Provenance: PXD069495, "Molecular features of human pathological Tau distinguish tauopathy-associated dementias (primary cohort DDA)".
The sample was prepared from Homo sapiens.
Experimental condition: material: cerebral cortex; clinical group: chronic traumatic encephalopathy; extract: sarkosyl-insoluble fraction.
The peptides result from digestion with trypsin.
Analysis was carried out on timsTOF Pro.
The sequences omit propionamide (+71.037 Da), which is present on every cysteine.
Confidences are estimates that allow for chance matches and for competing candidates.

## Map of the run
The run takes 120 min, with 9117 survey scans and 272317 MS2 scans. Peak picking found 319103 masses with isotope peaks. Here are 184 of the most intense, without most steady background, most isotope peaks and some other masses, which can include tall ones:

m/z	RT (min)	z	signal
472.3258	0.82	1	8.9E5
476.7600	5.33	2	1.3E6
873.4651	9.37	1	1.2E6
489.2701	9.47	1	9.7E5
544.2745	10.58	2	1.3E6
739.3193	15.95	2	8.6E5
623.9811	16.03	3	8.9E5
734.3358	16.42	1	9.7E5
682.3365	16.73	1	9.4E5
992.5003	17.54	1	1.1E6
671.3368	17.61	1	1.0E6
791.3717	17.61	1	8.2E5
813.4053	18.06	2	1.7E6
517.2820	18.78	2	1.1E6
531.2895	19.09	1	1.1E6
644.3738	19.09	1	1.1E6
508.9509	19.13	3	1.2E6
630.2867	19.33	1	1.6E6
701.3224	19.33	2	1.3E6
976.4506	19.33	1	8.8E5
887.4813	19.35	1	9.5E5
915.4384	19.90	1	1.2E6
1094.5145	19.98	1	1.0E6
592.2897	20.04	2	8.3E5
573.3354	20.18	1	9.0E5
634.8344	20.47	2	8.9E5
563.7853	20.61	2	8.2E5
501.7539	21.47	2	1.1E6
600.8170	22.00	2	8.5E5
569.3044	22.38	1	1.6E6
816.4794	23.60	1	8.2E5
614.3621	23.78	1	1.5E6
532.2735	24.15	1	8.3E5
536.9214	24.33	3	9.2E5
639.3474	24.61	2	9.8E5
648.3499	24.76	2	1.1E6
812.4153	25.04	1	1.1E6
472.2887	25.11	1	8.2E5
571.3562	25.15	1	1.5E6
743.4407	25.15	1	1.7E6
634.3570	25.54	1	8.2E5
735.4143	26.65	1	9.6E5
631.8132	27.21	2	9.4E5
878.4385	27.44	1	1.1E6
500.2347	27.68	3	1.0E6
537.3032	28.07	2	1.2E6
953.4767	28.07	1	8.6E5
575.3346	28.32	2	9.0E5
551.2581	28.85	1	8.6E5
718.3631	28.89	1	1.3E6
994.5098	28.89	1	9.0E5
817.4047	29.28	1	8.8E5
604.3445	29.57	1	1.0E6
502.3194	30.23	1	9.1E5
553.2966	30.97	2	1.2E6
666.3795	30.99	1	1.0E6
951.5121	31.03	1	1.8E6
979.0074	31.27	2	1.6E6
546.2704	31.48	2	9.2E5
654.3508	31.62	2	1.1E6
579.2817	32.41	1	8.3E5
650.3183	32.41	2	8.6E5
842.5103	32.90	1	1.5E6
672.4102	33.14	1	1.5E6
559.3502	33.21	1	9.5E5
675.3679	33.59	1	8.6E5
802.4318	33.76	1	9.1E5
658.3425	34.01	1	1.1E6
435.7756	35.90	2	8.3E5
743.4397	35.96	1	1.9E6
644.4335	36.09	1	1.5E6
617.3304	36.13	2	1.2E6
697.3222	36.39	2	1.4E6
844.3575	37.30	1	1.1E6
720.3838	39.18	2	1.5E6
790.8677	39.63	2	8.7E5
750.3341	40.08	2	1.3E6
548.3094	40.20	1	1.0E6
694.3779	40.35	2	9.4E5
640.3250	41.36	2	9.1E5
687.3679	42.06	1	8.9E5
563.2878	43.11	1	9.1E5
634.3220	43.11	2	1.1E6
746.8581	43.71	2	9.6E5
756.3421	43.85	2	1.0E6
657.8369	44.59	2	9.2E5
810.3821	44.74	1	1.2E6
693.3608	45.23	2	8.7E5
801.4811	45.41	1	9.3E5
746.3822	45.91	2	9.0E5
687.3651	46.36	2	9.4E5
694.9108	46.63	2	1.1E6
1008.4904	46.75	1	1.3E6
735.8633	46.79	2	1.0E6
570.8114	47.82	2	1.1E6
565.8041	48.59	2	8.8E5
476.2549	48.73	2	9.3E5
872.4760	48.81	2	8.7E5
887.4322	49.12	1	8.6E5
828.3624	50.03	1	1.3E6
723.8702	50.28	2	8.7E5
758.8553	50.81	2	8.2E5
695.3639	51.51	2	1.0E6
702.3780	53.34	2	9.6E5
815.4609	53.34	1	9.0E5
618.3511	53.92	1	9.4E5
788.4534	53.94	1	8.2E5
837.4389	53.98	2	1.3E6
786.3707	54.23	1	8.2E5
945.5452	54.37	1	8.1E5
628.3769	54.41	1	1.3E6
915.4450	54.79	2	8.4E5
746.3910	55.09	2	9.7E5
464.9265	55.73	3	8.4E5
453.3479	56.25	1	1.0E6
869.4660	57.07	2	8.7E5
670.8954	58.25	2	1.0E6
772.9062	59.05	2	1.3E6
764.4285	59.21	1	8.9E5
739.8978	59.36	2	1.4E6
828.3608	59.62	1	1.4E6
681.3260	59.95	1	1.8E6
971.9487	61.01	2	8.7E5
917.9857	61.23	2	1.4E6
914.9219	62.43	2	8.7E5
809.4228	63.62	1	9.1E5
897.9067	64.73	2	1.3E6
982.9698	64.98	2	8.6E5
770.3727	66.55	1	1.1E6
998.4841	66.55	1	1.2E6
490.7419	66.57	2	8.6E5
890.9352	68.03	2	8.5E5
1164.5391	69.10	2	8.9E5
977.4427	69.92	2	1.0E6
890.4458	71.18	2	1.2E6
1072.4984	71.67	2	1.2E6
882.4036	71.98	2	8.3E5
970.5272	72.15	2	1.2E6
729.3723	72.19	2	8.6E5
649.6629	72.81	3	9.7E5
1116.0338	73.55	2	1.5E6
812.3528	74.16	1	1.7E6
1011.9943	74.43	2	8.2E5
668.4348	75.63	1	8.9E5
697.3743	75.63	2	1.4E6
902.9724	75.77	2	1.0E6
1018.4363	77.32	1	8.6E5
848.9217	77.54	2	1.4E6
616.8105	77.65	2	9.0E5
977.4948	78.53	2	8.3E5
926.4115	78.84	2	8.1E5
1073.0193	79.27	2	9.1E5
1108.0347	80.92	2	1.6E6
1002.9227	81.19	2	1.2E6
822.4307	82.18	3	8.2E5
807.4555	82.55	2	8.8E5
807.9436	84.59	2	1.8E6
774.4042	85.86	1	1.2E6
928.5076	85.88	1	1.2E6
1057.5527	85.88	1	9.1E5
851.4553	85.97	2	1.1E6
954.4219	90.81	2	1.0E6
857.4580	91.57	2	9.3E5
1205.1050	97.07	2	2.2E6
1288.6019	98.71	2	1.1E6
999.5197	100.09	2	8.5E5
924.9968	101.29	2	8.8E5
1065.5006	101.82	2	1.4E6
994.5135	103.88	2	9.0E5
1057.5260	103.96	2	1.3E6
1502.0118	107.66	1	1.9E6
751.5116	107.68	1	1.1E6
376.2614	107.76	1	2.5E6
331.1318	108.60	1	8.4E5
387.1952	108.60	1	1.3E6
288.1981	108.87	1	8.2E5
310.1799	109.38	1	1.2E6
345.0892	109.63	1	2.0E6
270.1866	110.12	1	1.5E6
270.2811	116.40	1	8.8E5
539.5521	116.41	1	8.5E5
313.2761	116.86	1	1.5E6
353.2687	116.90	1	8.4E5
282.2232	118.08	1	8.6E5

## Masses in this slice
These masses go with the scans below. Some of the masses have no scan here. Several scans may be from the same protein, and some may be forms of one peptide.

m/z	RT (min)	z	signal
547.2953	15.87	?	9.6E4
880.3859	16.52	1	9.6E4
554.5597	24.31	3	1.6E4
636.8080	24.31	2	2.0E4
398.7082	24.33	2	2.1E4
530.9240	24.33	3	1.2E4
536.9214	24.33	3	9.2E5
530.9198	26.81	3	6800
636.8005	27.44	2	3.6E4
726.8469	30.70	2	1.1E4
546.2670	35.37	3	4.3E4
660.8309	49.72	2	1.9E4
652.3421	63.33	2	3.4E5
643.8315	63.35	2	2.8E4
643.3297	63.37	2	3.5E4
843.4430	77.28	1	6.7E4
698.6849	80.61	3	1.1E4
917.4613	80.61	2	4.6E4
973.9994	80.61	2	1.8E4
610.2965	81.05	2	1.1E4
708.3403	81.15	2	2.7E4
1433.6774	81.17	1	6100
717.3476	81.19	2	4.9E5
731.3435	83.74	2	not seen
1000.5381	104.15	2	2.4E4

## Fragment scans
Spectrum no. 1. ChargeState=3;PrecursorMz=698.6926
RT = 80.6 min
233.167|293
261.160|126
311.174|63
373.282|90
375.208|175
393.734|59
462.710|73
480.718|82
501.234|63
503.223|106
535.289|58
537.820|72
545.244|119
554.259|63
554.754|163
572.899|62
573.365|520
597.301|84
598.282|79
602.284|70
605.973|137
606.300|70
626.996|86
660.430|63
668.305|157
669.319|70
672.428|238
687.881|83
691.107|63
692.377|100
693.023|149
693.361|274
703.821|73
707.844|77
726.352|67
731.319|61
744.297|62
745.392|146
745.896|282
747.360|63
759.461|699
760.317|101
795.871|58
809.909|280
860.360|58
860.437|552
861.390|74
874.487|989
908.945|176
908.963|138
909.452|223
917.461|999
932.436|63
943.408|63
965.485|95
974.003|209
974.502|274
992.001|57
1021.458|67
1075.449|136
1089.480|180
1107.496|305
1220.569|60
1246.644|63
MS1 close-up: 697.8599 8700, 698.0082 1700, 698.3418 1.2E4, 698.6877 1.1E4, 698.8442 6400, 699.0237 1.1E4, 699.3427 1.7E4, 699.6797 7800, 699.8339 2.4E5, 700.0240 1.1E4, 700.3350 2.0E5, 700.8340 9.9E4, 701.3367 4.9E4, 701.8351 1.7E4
Best match: FLNTEDKGDSLDSVEALIK (confidence 99%)
Protein: Spectrin alpha chain, non-erythrocytic 1 (SPTAN1, Q13813)
Fragment matches: 233.167 = a2, 261.160 = b2, 373.282 = y3, 375.208 = b3, 545.244 = b10-H2O²⁺, 554.259 = b10²⁺, 573.365 = y5, 602.284 = b11-NH3²⁺, 668.305 = b12²⁺, 672.428 = y6, 687.881 = y13²⁺, 693.023 = p-NH3³⁺, 693.361 = p-NH3³⁺ isotope, 745.392 = y14²⁺, 759.461 = y7, 809.909 = y15²⁺, 860.437 = y16²⁺, 861.390 = b16²⁺, 874.487 = y8, 908.945 = b17-H2O²⁺, 909.452 = b17-H2O²⁺ isotope, 917.461 = y17²⁺, 965.485 = b18-H2O²⁺, 974.003 = y18²⁺, 974.502 = y18²⁺ isotope, 1089.480 = b10-H2O, 1107.496 = b10, 1220.569 = b11, 1246.644 = y12

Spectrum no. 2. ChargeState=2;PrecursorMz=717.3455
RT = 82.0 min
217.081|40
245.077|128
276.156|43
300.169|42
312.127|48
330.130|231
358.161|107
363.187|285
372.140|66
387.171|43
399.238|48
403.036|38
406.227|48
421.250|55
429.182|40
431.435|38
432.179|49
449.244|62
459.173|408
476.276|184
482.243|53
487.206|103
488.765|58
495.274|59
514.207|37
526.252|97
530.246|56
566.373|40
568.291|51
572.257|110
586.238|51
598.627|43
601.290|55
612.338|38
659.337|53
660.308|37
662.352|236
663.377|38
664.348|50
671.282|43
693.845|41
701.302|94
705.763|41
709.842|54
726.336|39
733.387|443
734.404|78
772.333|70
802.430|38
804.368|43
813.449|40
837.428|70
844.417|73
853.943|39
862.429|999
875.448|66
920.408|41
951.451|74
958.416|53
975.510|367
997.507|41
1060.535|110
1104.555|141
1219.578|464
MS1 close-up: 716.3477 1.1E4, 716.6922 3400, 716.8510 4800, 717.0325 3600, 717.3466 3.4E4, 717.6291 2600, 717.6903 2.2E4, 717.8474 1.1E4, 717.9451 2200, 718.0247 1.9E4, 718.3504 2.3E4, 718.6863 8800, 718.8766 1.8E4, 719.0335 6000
Best match: DVDEIEAWISEK (confidence 99%)
Protein: Spectrin alpha chain, non-erythrocytic 1 (SPTAN1, Q13813)
Fragment matches: 217.081 = internal SE, 245.077 = internal DE, 276.156 = y2, 300.169 = internal WI, 330.130 = b3, 358.161 = internal DEI, 363.187 = y3, 459.173 = b4, 476.276 = y4, 487.206 = internal DEIE, 572.257 = b5, 601.290 = y10-H2O²⁺, 662.352 = y5, 701.302 = b6, 733.387 = y6, 772.333 = b7, 844.417 = y7-H2O, 862.429 = y7, 958.416 = b8, 975.510 = y8, 1104.555 = y9, 1219.578 = y10

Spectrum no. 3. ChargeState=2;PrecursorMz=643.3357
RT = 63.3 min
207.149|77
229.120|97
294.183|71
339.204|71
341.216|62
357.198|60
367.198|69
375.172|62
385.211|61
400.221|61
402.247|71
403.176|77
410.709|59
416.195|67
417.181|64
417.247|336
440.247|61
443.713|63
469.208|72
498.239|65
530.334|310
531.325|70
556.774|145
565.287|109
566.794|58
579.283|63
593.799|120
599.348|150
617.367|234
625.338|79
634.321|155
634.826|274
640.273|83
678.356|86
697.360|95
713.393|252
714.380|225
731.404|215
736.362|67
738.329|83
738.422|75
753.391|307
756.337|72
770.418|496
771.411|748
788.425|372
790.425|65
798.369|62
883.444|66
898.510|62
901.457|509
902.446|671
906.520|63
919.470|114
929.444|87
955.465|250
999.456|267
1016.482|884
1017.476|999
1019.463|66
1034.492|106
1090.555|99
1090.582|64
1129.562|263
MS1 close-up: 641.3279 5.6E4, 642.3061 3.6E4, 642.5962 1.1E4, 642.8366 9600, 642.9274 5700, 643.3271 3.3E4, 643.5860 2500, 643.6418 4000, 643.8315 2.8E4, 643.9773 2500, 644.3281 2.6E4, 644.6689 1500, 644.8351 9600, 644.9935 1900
Best match: GVIDMGNS(-h2o)LIER (confidence 75%)
Protein: Spectrin alpha chain, non-erythrocytic 1 (SPTAN1, Q13813), if the peptide is right
Fragment matches: 229.120 = internal ID, 357.198 = y6²⁺, 367.198 = b4-H2O, 385.211 = b4, 400.221 = y3-NH3, 417.181 = internal IDMG, 417.247 = y3, 498.239 = b5-H2O, 530.334 = y4, 556.774 = y10-NH3²⁺, 565.287 = y10²⁺, 599.348 = y5, 634.321 = p-H2O²⁺, 634.826 = p-NH3²⁺, 713.393 = y6, 738.329 = b8-H2O, 753.391 = y7-NH3, 756.337 = b8, 770.418 = y7, 883.444 = y8-H2O, 901.457 = y8, 999.456 = y9-NH3, 1016.482 = y9, 1017.476 = y9 isotope, 1129.562 = y10

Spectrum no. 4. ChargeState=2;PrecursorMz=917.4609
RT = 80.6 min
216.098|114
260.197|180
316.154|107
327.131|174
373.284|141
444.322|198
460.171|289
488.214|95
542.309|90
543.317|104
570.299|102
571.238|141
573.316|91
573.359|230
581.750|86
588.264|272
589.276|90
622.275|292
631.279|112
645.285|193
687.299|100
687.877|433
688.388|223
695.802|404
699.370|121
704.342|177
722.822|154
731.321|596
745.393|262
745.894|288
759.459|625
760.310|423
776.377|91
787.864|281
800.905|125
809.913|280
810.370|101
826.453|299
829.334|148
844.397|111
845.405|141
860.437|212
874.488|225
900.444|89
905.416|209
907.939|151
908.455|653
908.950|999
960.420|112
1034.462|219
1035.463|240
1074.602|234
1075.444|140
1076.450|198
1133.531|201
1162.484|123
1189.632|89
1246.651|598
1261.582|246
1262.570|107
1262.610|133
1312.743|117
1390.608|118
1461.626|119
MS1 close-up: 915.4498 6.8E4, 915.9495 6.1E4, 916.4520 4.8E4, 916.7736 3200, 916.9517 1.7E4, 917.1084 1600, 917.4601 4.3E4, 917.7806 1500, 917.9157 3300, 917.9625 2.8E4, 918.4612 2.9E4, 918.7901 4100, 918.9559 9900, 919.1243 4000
Compared with scan 1, this peptide measures about 260.15 Da lighter. The peaks in common include scan 1's y5, y7, y8, y12, y13²⁺, y14²⁺, y15²⁺ and y16²⁺. Shifted by that mass, divided by the ion's charge: scan 1's b11 to 960.420 (b9 here), b16²⁺ to 731.321 (b14²⁺ here).
Best match: NTEDKGDSLDSVEALIK (confidence 99%)
Protein: Spectrin alpha chain, non-erythrocytic 1 (SPTAN1, Q13813)
Fragment matches: 216.098 = b2, 260.197 = y2, 327.131 = b3-H2O, 373.284 = y3, 444.322 = y4, 460.171 = b4, 571.238 = b5-NH3, 573.359 = y5, 581.750 = b11²⁺, 588.264 = b5, 622.275 = b12-H2O²⁺, 631.279 = b12²⁺, 645.285 = b6, 687.299 = b13-NH3²⁺, 687.877 = y13²⁺, 695.802 = b13²⁺, 731.321 = b14²⁺, 745.393 = y14²⁺, 745.894 = y14²⁺ isotope, 759.459 = y7, 760.310 = b7, 787.864 = b15²⁺, 800.905 = y15-H2O²⁺, 809.913 = y15²⁺, 829.334 = b8-H2O, 844.397 = b16²⁺, 860.437 = y16²⁺, 874.488 = y8, 908.455 = p-H2O²⁺, 908.950 = p-NH3²⁺, 960.420 = b9, 1074.602 = y10, 1075.444 = b10, 1162.484 = b11, 1189.632 = y11, 1246.651 = y12, 1390.608 = b13, 1461.626 = b14

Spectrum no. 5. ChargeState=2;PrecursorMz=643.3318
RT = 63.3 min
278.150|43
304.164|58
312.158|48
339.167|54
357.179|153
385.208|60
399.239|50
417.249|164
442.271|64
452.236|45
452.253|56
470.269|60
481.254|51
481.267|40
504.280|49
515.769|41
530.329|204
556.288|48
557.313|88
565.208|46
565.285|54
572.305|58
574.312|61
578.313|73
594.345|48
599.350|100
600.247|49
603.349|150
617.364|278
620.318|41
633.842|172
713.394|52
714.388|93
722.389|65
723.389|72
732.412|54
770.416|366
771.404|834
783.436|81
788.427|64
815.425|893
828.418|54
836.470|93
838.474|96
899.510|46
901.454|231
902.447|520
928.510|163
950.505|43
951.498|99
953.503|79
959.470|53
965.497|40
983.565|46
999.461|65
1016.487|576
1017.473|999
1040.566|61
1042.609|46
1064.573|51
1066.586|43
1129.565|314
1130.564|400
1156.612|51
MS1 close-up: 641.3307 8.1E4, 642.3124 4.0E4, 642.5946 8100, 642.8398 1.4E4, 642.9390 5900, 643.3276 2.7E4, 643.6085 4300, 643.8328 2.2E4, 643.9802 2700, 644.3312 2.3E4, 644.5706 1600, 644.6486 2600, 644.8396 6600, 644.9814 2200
Best match: no peptide assigned

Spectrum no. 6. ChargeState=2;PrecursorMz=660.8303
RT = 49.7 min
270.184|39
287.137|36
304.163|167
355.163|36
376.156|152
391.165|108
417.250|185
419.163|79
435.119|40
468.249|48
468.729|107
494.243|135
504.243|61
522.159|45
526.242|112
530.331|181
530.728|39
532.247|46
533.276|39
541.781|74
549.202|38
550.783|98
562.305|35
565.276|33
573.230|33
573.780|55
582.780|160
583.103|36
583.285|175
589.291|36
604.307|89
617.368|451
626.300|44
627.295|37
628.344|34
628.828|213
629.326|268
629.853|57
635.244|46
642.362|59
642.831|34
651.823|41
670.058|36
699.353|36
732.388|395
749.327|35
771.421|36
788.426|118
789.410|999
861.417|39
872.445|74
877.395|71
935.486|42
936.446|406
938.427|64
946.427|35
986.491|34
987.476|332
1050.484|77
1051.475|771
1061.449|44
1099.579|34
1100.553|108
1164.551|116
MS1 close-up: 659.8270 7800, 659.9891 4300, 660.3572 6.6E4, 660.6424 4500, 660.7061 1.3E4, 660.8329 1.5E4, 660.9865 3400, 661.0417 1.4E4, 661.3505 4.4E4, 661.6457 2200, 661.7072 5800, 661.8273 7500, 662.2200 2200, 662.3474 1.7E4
Best match: GVIDM(ox)GN(deam)SLIER (confidence 99%)
Protein: Spectrin alpha chain, non-erythrocytic 1 (SPTAN1, Q13813)
Fragment matches: 270.184 = b3, 287.137 = y2-NH3, 304.163 = y2, 376.156 = internal IDM(ox), 417.250 = y3, 435.119 = internal DM(ox)GN(deam), 468.249 = b5-CH4SO, 468.729 = y8²⁺, 494.243 = y9-CH4SO²⁺, 526.242 = y9²⁺, 530.331 = y4, 532.247 = b5, 550.783 = y10-CH4SO²⁺, 573.780 = y10-H2O²⁺, 582.780 = y10²⁺, 583.285 = y10²⁺ isotope, 617.368 = y5, 628.828 = p-CH4SO²⁺, 629.326 = p-CH4SO²⁺ isotope, 651.823 = p-H2O²⁺, 732.388 = y6, 789.410 = y7, 872.445 = y8-CH4SO, 936.446 = y8, 987.476 = y9-CH4SO, 1051.475 = y9, 1164.551 = y10

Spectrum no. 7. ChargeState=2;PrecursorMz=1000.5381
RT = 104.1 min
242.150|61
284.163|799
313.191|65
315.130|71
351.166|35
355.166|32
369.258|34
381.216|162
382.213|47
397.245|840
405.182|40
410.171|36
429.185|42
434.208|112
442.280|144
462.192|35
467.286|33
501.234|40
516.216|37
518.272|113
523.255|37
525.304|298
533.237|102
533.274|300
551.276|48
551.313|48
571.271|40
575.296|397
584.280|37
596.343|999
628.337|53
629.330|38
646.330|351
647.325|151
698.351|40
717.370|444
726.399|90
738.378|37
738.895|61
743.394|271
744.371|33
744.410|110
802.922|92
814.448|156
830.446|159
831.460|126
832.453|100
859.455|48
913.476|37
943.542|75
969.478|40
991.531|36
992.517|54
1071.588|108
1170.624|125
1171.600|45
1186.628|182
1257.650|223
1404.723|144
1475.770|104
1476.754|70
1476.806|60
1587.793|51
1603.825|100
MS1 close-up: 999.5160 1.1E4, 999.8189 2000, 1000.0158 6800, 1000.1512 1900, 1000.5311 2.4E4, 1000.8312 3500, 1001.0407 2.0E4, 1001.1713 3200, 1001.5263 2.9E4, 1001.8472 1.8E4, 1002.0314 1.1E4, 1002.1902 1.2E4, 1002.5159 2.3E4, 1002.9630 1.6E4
Best match: (fo)-IAALQAFADQLIAAGHYAK (confidence 90%)
Protein: Spectrin alpha chain, non-erythrocytic 1 (SPTAN1, Q13813)
Fragment matches: 242.150 = internal LQ, 284.163 = b3, 315.130 = internal ADQ, 381.216 = y3, 397.245 = b4, 518.272 = y4, 525.304 = b5, 575.296 = y5, 596.343 = b6, 629.330 = y12²⁺, 646.330 = y6, 717.370 = y7, 738.378 = y14²⁺, 743.394 = b7, 814.448 = b8, 830.446 = y8, 943.542 = y9, 991.531 = p-H2O²⁺, 1071.588 = y10, 1170.624 = b11, 1186.628 = y11, 1257.650 = y12, 1404.723 = y13, 1475.770 = y14, 1603.825 = y15

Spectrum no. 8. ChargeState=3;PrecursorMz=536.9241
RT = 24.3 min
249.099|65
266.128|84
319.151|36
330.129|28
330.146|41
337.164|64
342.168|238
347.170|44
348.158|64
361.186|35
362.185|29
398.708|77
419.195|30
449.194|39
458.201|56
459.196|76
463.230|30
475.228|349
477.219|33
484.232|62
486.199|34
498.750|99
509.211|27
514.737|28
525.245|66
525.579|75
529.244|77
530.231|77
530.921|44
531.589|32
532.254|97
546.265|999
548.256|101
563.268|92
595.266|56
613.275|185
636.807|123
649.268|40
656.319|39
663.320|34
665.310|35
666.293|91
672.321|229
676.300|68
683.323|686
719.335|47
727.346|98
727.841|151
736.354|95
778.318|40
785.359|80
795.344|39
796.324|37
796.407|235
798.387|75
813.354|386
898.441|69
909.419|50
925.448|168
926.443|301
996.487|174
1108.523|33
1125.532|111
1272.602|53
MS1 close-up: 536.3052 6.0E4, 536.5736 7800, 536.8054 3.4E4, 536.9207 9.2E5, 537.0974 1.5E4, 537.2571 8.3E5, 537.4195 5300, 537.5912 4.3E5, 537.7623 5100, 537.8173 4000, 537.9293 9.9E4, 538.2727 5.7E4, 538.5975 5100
Best match: HQAFEAELHANADR (confidence 99%)
Protein: Spectrin alpha chain, non-erythrocytic 1 (SPTAN1, Q13813)
Fragment matches: 249.099 = b2-NH3, 266.128 = b2, 319.151 = b3-H2O, 330.129 = internal EAE, 330.146 = internal AFE-H2O, 337.164 = b3, 342.168 = y6²⁺, 347.170 = internal QAF, 348.158 = internal AFE, 361.186 = y3, 398.708 = y7²⁺, 419.195 = internal AFEA, 458.201 = y4-NH3, 463.230 = y8²⁺, 475.228 = y4, 484.232 = b4, 498.750 = y9²⁺, 529.244 = y5-NH3, 530.921 = p-H2O³⁺, 532.254 = b9²⁺, 546.265 = y5, 563.268 = y10²⁺, 595.266 = b5-H2O, 613.275 = b5, 636.807 = y11²⁺, 663.320 = y12-H2O²⁺, 665.310 = y6-H2O, 666.293 = b6-H2O, 672.321 = y12²⁺, 683.323 = y6, 727.346 = y13-H2O²⁺, 727.841 = y13-NH3²⁺, 736.354 = y13²⁺, 785.359 = a7, 795.344 = b7-H2O, 796.324 = b7-NH3, 796.407 = y7, 813.354 = b7, 898.441 = a8, 909.419 = b8-NH3, 925.448 = y8, 926.443 = b8, 996.487 = y9, 1108.523 = y10-NH3, 1125.532 = y10, 1272.602 = y11

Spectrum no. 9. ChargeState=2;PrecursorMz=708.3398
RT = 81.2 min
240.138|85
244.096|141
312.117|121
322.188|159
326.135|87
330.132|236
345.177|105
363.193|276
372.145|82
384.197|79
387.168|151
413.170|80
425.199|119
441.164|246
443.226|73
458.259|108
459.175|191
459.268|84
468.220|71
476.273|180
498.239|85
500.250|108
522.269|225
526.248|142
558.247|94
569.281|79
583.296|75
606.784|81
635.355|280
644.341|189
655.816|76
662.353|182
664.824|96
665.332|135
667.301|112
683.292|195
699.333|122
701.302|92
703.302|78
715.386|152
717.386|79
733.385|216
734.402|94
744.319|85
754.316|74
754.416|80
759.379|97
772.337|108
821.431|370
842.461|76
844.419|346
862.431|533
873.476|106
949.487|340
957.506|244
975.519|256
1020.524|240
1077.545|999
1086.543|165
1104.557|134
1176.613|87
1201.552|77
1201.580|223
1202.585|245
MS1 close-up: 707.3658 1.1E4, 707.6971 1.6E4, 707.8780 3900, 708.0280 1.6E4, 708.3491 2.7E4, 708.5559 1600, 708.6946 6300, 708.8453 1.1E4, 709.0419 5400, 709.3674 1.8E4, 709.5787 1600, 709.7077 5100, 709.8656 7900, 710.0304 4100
Best match: DVDEIEAWISE(-h2o)K (confidence 25%) / DVDE(-h2o)IEAWISEK (confidence 20%) / DVD(-h2o)EIEAWISEK (confidence 20%) / DVDEIEAWIS(-h2o)EK (confidence 10%)
The peaks do not settle the modification site.
Protein: Spectrin alpha chain, non-erythrocytic 1 (SPTAN1, Q13813), if the peptide is right
Fragment matches, taking the likeliest candidate: 240.138 = y2-H2O, 312.117 = b3-H2O, 330.132 = b3, 345.177 = y3, 387.168 = internal EAW, 441.164 = b4-H2O, 458.259 = y4, 459.175 = b4, 498.239 = internal WISE(-h2o), 500.250 = internal IEAW, 644.341 = y5, 683.292 = b6-H2O, 699.333 = p-H2O²⁺, 701.302 = b6, 715.386 = y6, 754.316 = b7-H2O, 772.337 = b7, 844.419 = y7, 957.506 = y8, 1086.543 = y9, 1201.580 = y10, 1202.585 = y10 isotope

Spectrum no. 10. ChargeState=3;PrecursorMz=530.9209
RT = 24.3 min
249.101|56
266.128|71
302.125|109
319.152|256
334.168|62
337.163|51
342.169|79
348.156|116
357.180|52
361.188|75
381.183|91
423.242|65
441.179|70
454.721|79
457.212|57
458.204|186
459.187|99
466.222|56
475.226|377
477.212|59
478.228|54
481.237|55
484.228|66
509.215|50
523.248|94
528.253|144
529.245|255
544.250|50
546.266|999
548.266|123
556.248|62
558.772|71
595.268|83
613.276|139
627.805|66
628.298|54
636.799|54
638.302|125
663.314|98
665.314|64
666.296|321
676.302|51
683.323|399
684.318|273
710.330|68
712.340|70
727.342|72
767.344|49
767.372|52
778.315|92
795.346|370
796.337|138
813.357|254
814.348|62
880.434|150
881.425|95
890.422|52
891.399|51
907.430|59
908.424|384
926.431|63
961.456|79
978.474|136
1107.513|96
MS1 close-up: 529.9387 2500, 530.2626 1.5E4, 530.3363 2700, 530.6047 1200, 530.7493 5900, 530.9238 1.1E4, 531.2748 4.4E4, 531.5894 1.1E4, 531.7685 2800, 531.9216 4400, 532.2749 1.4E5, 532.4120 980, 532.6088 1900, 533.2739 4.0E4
Best match: no confident match

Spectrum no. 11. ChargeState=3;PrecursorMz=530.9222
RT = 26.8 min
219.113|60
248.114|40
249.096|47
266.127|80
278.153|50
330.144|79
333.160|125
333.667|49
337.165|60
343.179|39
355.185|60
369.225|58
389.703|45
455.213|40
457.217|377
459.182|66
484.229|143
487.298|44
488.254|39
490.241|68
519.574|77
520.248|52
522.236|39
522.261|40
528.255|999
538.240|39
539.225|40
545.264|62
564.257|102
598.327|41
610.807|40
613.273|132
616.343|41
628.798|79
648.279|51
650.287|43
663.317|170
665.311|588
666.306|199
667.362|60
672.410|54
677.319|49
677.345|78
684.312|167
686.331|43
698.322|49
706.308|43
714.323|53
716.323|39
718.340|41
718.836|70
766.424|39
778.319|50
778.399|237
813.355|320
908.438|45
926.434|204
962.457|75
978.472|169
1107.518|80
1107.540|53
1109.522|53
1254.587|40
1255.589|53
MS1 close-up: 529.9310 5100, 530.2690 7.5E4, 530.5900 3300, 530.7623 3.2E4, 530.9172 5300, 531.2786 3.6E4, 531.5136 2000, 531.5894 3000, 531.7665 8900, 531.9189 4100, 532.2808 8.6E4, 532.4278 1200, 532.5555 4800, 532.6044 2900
Against scan 8, this peptide measures about 18.01 Da lighter. Shared peaks include that scan's b2, b3, b4, b5, b7 and b8. Shifted by that mass, divided by the ion's charge: scan 8's y3 to 343.179, y4 to 457.217, y5 to 528.255, y6 to 665.311, y6²⁺ to 333.160.
Best match: HQAFEAELHANAD(-h2o)R (confidence 85%)
Protein: Spectrin alpha chain, non-erythrocytic 1 (SPTAN1, Q13813)
Fragment matches: 219.113 = internal AF, 248.114 = b2-H2O, 249.096 = b2-NH3, 266.127 = b2, 333.160 = y6²⁺, 337.165 = b3, 343.179 = y3, 389.703 = y7²⁺, 455.213 = b8-NH3²⁺, 457.217 = y4, 484.229 = b4, 528.255 = y5, 545.264 = y10-H2O²⁺, 613.273 = b5, 648.279 = y6-NH3, 663.317 = y12²⁺, 665.311 = y6, 666.306 = b6-H2O, 684.312 = b6, 718.340 = y13-H2O²⁺, 718.836 = y13-NH3²⁺, 778.399 = y7, 813.355 = b7, 908.438 = b8-H2O, 926.434 = b8, 978.472 = y9, 1107.518 = y10, 1254.587 = y11, 1255.589 = y11 isotope

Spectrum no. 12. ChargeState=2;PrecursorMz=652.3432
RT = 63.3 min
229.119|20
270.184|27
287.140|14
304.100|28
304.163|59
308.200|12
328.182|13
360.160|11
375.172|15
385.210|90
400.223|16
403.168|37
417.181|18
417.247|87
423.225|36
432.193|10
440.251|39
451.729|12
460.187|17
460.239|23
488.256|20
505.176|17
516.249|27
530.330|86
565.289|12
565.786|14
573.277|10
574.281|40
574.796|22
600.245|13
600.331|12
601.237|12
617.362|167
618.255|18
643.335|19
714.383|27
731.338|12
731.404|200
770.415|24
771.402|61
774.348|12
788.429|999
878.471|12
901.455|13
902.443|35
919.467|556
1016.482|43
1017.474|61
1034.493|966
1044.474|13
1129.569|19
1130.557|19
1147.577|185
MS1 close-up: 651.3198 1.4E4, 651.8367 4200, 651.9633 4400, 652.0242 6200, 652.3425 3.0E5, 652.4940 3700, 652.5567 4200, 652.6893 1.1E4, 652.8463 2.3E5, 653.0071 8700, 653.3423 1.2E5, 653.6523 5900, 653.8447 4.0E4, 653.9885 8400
Compared with scan 6, the neutral mass is about 16.97 Da lighter. Shared peaks include scan 6's b3, y2, y3, y4 and y5. Moved by the same mass, divided by the ion's charge: that scan's y8 to 919.467, y8²⁺ to 460.239, y9 to 1034.493, y10 to 1147.577.
Best match: GVIDMGNSLIER (confidence 99%)
Protein: Spectrin alpha chain, non-erythrocytic 1 (SPTAN1, Q13813)
Fragment matches: 229.119 = internal ID, 270.184 = b3, 287.140 = y2-NH3, 304.100 = internal DMG, 304.163 = y2, 360.160 = internal IDM, 385.210 = b4, 400.223 = y3-NH3, 417.181 = internal IDMG, 417.247 = y3, 451.729 = y8-NH3²⁺, 460.239 = y8²⁺, 488.256 = a5, 516.249 = b5, 530.330 = y4, 565.289 = y10-H2O²⁺, 565.786 = y10-NH3²⁺, 573.277 = b6, 600.331 = y5-NH3, 617.362 = y5, 643.335 = p-H2O²⁺, 714.383 = y6-NH3, 731.404 = y6, 770.415 = y7-H2O, 771.402 = y7-NH3, 774.348 = b8, 788.429 = y7, 901.455 = y8-H2O, 902.443 = y8-NH3, 919.467 = y8, 1016.482 = y9-H2O, 1017.474 = y9-NH3, 1034.493 = y9, 1129.569 = b11, 1130.557 = y10-NH3, 1147.577 = y10

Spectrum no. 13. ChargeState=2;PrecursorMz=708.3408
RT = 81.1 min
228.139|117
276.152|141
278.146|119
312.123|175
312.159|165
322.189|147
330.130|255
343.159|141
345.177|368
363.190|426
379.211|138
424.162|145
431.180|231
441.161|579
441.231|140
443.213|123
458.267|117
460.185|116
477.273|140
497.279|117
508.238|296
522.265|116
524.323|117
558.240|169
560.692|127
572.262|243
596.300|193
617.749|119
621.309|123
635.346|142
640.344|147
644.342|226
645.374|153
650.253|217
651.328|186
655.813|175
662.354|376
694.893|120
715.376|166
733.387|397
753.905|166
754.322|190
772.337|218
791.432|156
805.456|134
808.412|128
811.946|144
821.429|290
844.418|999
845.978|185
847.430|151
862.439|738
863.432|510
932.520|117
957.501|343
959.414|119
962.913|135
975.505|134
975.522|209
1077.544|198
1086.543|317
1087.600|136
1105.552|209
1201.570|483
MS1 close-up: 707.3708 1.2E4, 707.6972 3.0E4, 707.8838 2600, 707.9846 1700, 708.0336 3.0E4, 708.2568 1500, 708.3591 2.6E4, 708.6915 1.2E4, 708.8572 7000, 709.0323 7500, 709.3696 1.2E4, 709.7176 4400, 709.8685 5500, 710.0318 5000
Best match: no confident match

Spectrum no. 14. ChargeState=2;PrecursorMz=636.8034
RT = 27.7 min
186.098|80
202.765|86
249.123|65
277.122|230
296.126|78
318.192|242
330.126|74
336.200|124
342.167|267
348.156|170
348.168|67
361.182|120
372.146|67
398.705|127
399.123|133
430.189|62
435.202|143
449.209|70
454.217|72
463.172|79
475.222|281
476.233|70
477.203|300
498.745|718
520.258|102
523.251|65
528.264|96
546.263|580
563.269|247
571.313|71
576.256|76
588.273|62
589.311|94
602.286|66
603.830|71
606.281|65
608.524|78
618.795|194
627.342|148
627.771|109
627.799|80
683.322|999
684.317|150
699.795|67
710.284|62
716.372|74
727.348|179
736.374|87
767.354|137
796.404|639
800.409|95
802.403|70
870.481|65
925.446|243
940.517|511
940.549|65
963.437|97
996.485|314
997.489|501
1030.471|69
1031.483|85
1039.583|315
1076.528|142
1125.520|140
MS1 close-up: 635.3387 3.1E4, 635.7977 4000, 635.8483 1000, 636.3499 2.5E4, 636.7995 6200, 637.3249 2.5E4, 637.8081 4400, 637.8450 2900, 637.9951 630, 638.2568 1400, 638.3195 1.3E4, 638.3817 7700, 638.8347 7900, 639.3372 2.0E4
Compared with scan 8, this peptide measures about 336.16 Da lighter. Recurring here: that scan's y6²⁺, y7, y7²⁺, y8, y9, y9²⁺, y10 and y10²⁺. Moved by the same mass: scan 8's b5 to 277.122 (b2 here), b7 to 477.203 (b4 here).
Best match: FEAELHANADR (confidence 99%)
Protein: Spectrin alpha chain, non-erythrocytic 1 (SPTAN1, Q13813)
Fragment matches: 249.123 = a2, 277.122 = b2, 342.167 = y6²⁺, 348.156 = b3, 361.182 = y3, 398.705 = y7²⁺, 454.217 = y8-H2O²⁺, 475.222 = y4, 477.203 = b4, 498.745 = y9²⁺, 546.263 = y5, 563.269 = y10²⁺, 627.799 = p-H2O²⁺, 683.322 = y6, 727.348 = b6, 796.404 = y7, 925.446 = y8, 996.485 = y9, 1125.520 = y10

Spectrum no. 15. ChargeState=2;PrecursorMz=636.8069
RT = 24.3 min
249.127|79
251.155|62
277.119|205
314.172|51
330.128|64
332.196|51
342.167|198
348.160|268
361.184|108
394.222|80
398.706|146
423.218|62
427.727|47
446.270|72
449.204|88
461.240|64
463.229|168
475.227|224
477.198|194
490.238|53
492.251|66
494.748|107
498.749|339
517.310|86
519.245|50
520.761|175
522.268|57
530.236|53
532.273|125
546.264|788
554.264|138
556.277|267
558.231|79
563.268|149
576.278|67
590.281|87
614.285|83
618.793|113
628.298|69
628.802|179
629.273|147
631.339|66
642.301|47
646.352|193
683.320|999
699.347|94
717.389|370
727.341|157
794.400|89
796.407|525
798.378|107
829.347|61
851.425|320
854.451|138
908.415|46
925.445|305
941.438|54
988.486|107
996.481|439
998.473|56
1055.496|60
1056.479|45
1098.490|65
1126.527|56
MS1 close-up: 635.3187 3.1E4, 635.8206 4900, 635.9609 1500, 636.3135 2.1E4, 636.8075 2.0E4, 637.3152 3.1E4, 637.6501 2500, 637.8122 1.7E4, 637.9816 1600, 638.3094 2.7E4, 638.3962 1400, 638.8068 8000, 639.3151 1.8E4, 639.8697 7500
Same precursor as scan 14, but 3 min earlier. The peaks in common include scan 14's y6, y6²⁺, y7, y7²⁺, y8, y9, y9²⁺ and y10²⁺.
Best match: FEAELHANADR (confidence 99%)
Protein: Spectrin alpha chain, non-erythrocytic 1 (SPTAN1, Q13813)
Fragment matches: 249.127 = a2, 277.119 = b2, 314.172 = internal AEL, 330.128 = internal EAE, 342.167 = y6²⁺, 348.160 = b3, 361.184 = y3, 398.706 = y7²⁺, 449.204 = a4, 463.229 = y8²⁺, 475.227 = y4, 477.198 = b4, 490.238 = y9-NH3²⁺, 498.749 = y9²⁺, 546.264 = y5, 554.264 = y10-H2O²⁺, 563.268 = y10²⁺, 590.281 = b5, 628.298 = p-NH3²⁺, 683.320 = y6, 699.347 = a6, 727.341 = b6, 796.407 = y7, 798.378 = b7, 908.415 = y8-NH3, 925.445 = y8, 996.481 = y9, 1098.490 = b10

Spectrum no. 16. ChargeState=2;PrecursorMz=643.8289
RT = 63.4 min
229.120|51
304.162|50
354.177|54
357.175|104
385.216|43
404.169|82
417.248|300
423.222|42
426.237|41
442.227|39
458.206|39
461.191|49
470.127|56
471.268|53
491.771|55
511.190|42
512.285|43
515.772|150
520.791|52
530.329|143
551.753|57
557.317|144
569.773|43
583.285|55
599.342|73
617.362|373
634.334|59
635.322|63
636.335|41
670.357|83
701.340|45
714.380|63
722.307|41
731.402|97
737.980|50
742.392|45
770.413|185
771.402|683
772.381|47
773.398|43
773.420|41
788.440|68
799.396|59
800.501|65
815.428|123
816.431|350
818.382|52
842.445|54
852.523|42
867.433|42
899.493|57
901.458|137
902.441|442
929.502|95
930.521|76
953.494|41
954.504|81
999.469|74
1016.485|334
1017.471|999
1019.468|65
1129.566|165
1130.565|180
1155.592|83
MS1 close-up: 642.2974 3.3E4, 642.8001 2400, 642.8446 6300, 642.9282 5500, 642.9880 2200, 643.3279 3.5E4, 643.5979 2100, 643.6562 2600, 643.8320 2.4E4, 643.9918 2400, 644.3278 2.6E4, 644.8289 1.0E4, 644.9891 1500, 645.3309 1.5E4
Best match: no peptide assigned

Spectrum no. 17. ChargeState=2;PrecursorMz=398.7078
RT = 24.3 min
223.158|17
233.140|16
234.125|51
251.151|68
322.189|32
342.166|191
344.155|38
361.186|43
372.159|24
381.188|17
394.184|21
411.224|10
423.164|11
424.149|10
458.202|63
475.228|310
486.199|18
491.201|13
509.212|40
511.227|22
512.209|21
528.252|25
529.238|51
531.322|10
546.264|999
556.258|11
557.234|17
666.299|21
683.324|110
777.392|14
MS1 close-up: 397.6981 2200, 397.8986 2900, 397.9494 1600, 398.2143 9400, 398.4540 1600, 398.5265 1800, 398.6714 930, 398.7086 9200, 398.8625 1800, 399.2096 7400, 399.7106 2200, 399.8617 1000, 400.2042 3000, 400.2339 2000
Compared with scan 14, the neutral mass is about 476.19 Da lighter. Shared peaks include scan 14's y3, y4, y5, y6 and y6²⁺. Moved by the same mass: that scan's b6 to 251.151 (b2 here).
Best match: LHANADR (confidence 98%)
Protein: Spectrin alpha chain, non-erythrocytic 1 (SPTAN1, Q13813)
Fragment matches: 223.158 = a2, 233.140 = b2-H2O, 251.151 = b2, 322.189 = b3, 342.166 = y6²⁺, 344.155 = y3-NH3, 361.186 = y3, 394.184 = internal HANA, 458.202 = y4-NH3, 475.228 = y4, 528.252 = y5-H2O, 529.238 = y5-NH3, 546.264 = y5, 666.299 = y6-NH3, 683.324 = y6

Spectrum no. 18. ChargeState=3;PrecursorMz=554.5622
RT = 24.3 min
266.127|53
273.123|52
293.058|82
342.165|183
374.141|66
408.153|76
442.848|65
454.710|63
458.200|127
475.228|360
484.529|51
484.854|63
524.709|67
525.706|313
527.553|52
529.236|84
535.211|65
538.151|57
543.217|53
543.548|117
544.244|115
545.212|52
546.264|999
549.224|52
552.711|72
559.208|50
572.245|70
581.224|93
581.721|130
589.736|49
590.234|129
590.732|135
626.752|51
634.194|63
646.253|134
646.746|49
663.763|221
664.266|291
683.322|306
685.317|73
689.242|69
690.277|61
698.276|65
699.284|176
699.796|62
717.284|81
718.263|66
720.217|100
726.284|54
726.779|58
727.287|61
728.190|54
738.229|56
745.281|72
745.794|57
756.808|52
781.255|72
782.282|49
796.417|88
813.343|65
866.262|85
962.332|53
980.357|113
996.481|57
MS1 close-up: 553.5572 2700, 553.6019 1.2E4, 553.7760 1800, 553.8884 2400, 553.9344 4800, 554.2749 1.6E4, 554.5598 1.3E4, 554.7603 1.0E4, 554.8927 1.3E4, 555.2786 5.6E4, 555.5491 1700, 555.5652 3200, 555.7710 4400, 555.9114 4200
Best match: HQAFEAELHANADR and an iron(III) ion in place of three protons (+52.911 Da), position not fixed by the fragments (confidence 40%)
Protein: Spectrin alpha chain, non-erythrocytic 1 (SPTAN1, Q13813), if the peptide is right
Fragment matches: 266.127 = b2, 273.123 = y2-NH3, 342.165 = y6²⁺, 454.710 = y8-NH3²⁺, 458.200 = y4-NH3, 475.228 = y4, 529.236 = y5-NH3, 546.264 = y5, 683.322 = y6, 690.277 = y12-NH3²⁺, 796.417 = y7, 866.262 = b7, 962.332 = b8-NH3, 996.481 = y9

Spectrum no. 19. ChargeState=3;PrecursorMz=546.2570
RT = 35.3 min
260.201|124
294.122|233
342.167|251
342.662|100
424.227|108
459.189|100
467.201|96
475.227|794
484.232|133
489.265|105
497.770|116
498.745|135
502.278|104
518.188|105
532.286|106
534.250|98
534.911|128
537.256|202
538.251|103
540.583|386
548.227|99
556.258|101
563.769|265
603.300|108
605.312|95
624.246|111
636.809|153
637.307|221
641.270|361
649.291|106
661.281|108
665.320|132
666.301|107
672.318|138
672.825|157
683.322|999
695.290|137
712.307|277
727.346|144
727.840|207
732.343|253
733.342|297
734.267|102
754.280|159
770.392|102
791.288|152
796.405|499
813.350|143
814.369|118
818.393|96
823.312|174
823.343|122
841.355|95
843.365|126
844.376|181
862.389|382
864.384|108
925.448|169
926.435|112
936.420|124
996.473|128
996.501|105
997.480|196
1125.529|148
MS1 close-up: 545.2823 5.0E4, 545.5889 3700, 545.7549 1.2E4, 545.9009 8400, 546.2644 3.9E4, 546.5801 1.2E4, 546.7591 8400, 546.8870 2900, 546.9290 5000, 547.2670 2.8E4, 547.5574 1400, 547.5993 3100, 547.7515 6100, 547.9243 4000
Compared with scan 8, the neutral mass is about 28.00 Da heavier. Recurring here: scan 8's y6²⁺, y7, y8, y9, y9²⁺, y10, y11²⁺ and y12²⁺. Shifted by that mass: scan 8's b2 to 294.122, b5 to 641.270, b7 to 841.355.
Best match: (fo)-HQAFEAELHANADR (confidence 80%)
Protein: Spectrin alpha chain, non-erythrocytic 1 (SPTAN1, Q13813), if the peptide is right
Fragment matches: 294.122 = b2, 342.167 = y6²⁺, 475.227 = y4, 498.745 = y9²⁺, 540.583 = p-NH3³⁺, 624.246 = b5-NH3, 636.809 = y11²⁺, 637.307 = y11²⁺ isotope, 641.270 = b5, 665.320 = y6-H2O, 666.301 = y6-NH3, 672.318 = y12²⁺, 672.825 = y12²⁺ isotope, 683.322 = y6, 695.290 = b6-NH3, 712.307 = b6, 727.346 = y13-H2O²⁺, 727.840 = y13-NH3²⁺, 796.405 = y7, 813.350 = a7, 823.343 = b7-H2O, 841.355 = b7, 925.448 = y8, 936.420 = b8-H2O, 996.473 = y9, 1125.529 = y10

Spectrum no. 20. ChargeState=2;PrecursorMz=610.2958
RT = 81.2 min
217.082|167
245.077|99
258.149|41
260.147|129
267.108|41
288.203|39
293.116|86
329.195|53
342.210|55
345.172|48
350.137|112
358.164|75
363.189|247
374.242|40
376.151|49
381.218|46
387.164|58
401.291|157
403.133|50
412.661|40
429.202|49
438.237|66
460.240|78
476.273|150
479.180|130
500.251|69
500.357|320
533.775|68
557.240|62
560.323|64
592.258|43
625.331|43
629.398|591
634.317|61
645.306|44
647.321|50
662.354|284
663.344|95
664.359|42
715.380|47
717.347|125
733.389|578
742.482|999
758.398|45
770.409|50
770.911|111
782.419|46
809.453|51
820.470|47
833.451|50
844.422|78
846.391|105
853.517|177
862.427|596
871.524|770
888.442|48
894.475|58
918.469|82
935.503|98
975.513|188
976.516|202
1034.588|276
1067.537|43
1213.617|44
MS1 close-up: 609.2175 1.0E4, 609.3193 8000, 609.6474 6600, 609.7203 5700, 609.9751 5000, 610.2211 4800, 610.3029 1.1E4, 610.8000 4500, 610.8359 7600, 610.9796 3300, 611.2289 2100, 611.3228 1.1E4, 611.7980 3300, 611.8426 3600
Compared with scan 2, the neutral mass is about 214.10 Da lighter. Recurring here: scan 2's y3, y4, y5, y6, y7 and y8. Shifted by that mass: scan 2's b4 to 245.077 (b2 here), b5 to 358.164 (b3 here).
Best match: DEIEAWISEK (confidence 99%)
Protein: Spectrin alpha chain, non-erythrocytic 1 (SPTAN1, Q13813)
Fragment matches: 217.082 = a2, 245.077 = b2, 258.149 = y2-H2O, 345.172 = y3-H2O, 358.164 = b3, 363.189 = y3, 387.164 = internal EAW, 476.273 = y4, 500.251 = internal IEAW, 662.354 = y5, 715.380 = y6-H2O, 733.389 = y6, 844.422 = y7-H2O, 862.427 = y7, 975.513 = y8, 976.516 = y8 isotope

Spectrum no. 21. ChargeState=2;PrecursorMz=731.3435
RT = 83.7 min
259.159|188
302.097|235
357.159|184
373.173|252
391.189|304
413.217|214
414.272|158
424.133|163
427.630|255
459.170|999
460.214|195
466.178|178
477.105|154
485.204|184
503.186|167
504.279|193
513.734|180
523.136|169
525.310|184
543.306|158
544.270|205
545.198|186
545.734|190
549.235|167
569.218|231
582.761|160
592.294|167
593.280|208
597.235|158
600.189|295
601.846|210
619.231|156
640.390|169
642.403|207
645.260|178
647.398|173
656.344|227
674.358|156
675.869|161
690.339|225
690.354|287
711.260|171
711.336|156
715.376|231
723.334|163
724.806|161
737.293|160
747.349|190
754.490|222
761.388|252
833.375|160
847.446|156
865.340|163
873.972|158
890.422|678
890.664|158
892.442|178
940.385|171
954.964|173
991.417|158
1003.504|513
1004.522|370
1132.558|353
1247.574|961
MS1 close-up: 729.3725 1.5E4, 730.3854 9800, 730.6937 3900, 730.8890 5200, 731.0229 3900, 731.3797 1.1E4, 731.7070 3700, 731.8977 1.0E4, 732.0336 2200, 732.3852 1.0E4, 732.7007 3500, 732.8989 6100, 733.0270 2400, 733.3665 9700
Against scan 2, this peptide measures about 28.00 Da heavier. Recurring here: that scan's b4. Shifted by that mass: scan 2's y3 to 391.189, y5 to 690.339, y6 to 761.388, y7 to 890.422, y8 to 1003.504.
Best match: DVDEIEAWIS(fo)EK (confidence 85%)
Protein: Spectrin alpha chain, non-erythrocytic 1 (SPTAN1, Q13813)
Fragment matches: 373.173 = y3-H2O, 391.189 = y3, 459.170 = b4, 690.339 = y5, 761.388 = y6, 890.422 = y7, 1003.504 = y8, 1132.558 = y9, 1247.574 = y10

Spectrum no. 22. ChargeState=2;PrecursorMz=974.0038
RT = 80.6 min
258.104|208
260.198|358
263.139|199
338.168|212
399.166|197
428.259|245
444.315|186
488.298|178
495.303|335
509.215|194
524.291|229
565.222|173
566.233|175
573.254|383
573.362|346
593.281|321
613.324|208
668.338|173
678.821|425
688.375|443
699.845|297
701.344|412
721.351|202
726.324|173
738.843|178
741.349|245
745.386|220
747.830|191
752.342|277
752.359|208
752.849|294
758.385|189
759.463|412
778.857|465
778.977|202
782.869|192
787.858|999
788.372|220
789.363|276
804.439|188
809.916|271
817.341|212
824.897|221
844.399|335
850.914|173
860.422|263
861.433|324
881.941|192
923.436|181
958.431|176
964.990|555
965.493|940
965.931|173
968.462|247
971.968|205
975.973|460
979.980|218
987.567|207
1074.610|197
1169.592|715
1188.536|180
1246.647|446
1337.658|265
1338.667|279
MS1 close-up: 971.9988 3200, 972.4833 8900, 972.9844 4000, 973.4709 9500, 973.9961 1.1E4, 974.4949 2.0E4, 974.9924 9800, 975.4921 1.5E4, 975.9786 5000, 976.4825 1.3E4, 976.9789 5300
Against scan 4, this peptide measures about 113.09 Da heavier. The two peak together, so the shorter may have broken off the longer in the ion source. Shared peaks include that scan's y4, y5, y7, y10, y12, y14²⁺, y15²⁺ and y16²⁺. Shifted by that mass, divided by the ion's charge: scan 4's b4 to 573.254 (b5 here), b5 to 701.344 (b6 here), b10 to 1188.536 (b11 here), b13²⁺ to 752.342 (b14²⁺ here), b14²⁺ to 787.858 (b15²⁺ here).
Best match: LNTEDKGDSLDSVEALIK (confidence 99%)
Protein: Spectrin alpha chain, non-erythrocytic 1 (SPTAN1, Q13813)
Fragment matches: 260.198 = y2, 444.315 = y4, 573.254 = b5, 573.362 = y5, 678.821 = b13-H2O²⁺, 701.344 = b6, 741.349 = b7-NH3, 745.386 = y14²⁺, 752.342 = b14²⁺, 752.849 = b14²⁺ isotope, 759.463 = y7, 778.857 = b15-H2O²⁺, 787.858 = b15²⁺, 809.916 = y15²⁺, 844.399 = b16²⁺, 860.422 = y16²⁺, 964.990 = p-H2O²⁺, 965.493 = p-NH3²⁺, 987.567 = y9, 1074.610 = y10, 1188.536 = b11, 1246.647 = y12

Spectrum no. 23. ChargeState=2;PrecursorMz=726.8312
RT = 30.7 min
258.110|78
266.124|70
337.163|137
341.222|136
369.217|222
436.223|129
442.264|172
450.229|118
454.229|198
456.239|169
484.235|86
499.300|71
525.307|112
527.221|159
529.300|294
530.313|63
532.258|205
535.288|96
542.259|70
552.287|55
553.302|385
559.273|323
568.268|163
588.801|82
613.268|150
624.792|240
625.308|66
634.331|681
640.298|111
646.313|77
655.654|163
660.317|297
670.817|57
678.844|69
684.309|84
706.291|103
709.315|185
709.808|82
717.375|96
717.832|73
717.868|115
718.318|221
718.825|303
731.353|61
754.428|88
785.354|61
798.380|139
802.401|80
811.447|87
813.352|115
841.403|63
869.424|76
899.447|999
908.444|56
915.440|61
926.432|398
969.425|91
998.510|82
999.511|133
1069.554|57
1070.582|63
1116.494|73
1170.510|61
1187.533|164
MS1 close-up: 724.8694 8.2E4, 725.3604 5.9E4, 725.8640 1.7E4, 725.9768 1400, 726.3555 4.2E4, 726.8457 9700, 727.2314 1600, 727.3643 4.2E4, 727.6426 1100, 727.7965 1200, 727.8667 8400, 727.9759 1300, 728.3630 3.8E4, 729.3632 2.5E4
Against scan 8, this peptide measures about 156.10 Da lighter. The peaks in common include scan 8's b2, b3, b4, b5, b7, b8 and b9²⁺. Shifted by that mass: scan 8's y6 to 527.221 (y5 here), y7 to 640.298 (y6 here), y10 to 969.425 (y9 here), y11 to 1116.494 (y10 here).
Best match: HQAFEAELHANAD (confidence 99%)
Protein: Spectrin alpha chain, non-erythrocytic 1 (SPTAN1, Q13813)
Fragment matches: 266.124 = b2, 337.163 = b3, 484.235 = b4, 527.221 = y5, 532.258 = b9²⁺, 613.268 = b5, 624.792 = b11²⁺, 640.298 = y6, 660.317 = b12²⁺, 684.309 = b6, 717.832 = p-H2O²⁺, 718.318 = p-NH3²⁺, 718.825 = p-NH3²⁺ isotope, 785.354 = a7, 813.352 = b7, 926.432 = b8, 969.425 = y9, 1116.494 = y10, 1170.510 = y11-NH3, 1187.533 = y11

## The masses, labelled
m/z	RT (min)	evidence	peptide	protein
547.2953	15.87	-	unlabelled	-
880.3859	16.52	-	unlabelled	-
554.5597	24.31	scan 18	HQAFEAELHANADR with an iron(III) ion in place of three protons (+52.911 Da); the site is not settled (only a guess)	SPTAN1, if the peptide is right
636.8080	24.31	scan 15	FEAELHANADR	SPTAN1
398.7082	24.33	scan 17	LHANADR	SPTAN1
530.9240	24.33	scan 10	unlabelled	-
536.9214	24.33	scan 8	HQAFEAELHANADR	SPTAN1
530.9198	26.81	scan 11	HQAFEAELHANAD(-h2o)R	SPTAN1
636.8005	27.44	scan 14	FEAELHANADR	SPTAN1
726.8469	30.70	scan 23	HQAFEAELHANAD	SPTAN1
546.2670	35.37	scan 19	(fo)-HQAFEAELHANADR (uncertain)	SPTAN1, if the peptide is right
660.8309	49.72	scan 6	GVIDM(ox)GN(deam)SLIER	SPTAN1
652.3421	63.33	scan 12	GVIDMGNSLIER	SPTAN1
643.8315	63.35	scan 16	unlabelled	-
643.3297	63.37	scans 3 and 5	GVIDMGNS(-h2o)LIER (uncertain)	SPTAN1, if the peptide is right
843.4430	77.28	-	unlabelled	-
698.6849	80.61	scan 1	FLNTEDKGDSLDSVEALIK	SPTAN1
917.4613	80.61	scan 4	NTEDKGDSLDSVEALIK	SPTAN1
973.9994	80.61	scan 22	LNTEDKGDSLDSVEALIK	SPTAN1
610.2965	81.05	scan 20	DEIEAWISEK	SPTAN1
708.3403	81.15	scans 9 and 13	DVDEIEAWISE(-h2o)K (only a guess)	SPTAN1, if the peptide is right
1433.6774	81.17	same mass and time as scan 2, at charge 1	DVDEIEAWISEK	SPTAN1
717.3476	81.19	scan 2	DVDEIEAWISEK	SPTAN1
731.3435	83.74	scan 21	DVDEIEAWIS(fo)EK	SPTAN1
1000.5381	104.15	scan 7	(fo)-IAALQAFADQLIAAGHYAK	SPTAN1

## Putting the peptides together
- Scans 1, 2, 4, 6, 7, 8, 11, 12, 14, 15, 17, 20, 21, 22 and 23: 11 peptides of Spectrin alpha chain, non-erythrocytic 1 (SPTAN1, Q13813). These scans cover residues 1467-1485, 1501-1519, 1559-1570, 1592-1605 and 1608-1619 of its 2472 residues. Scans 3, 9, 18 and 19 may belong here too.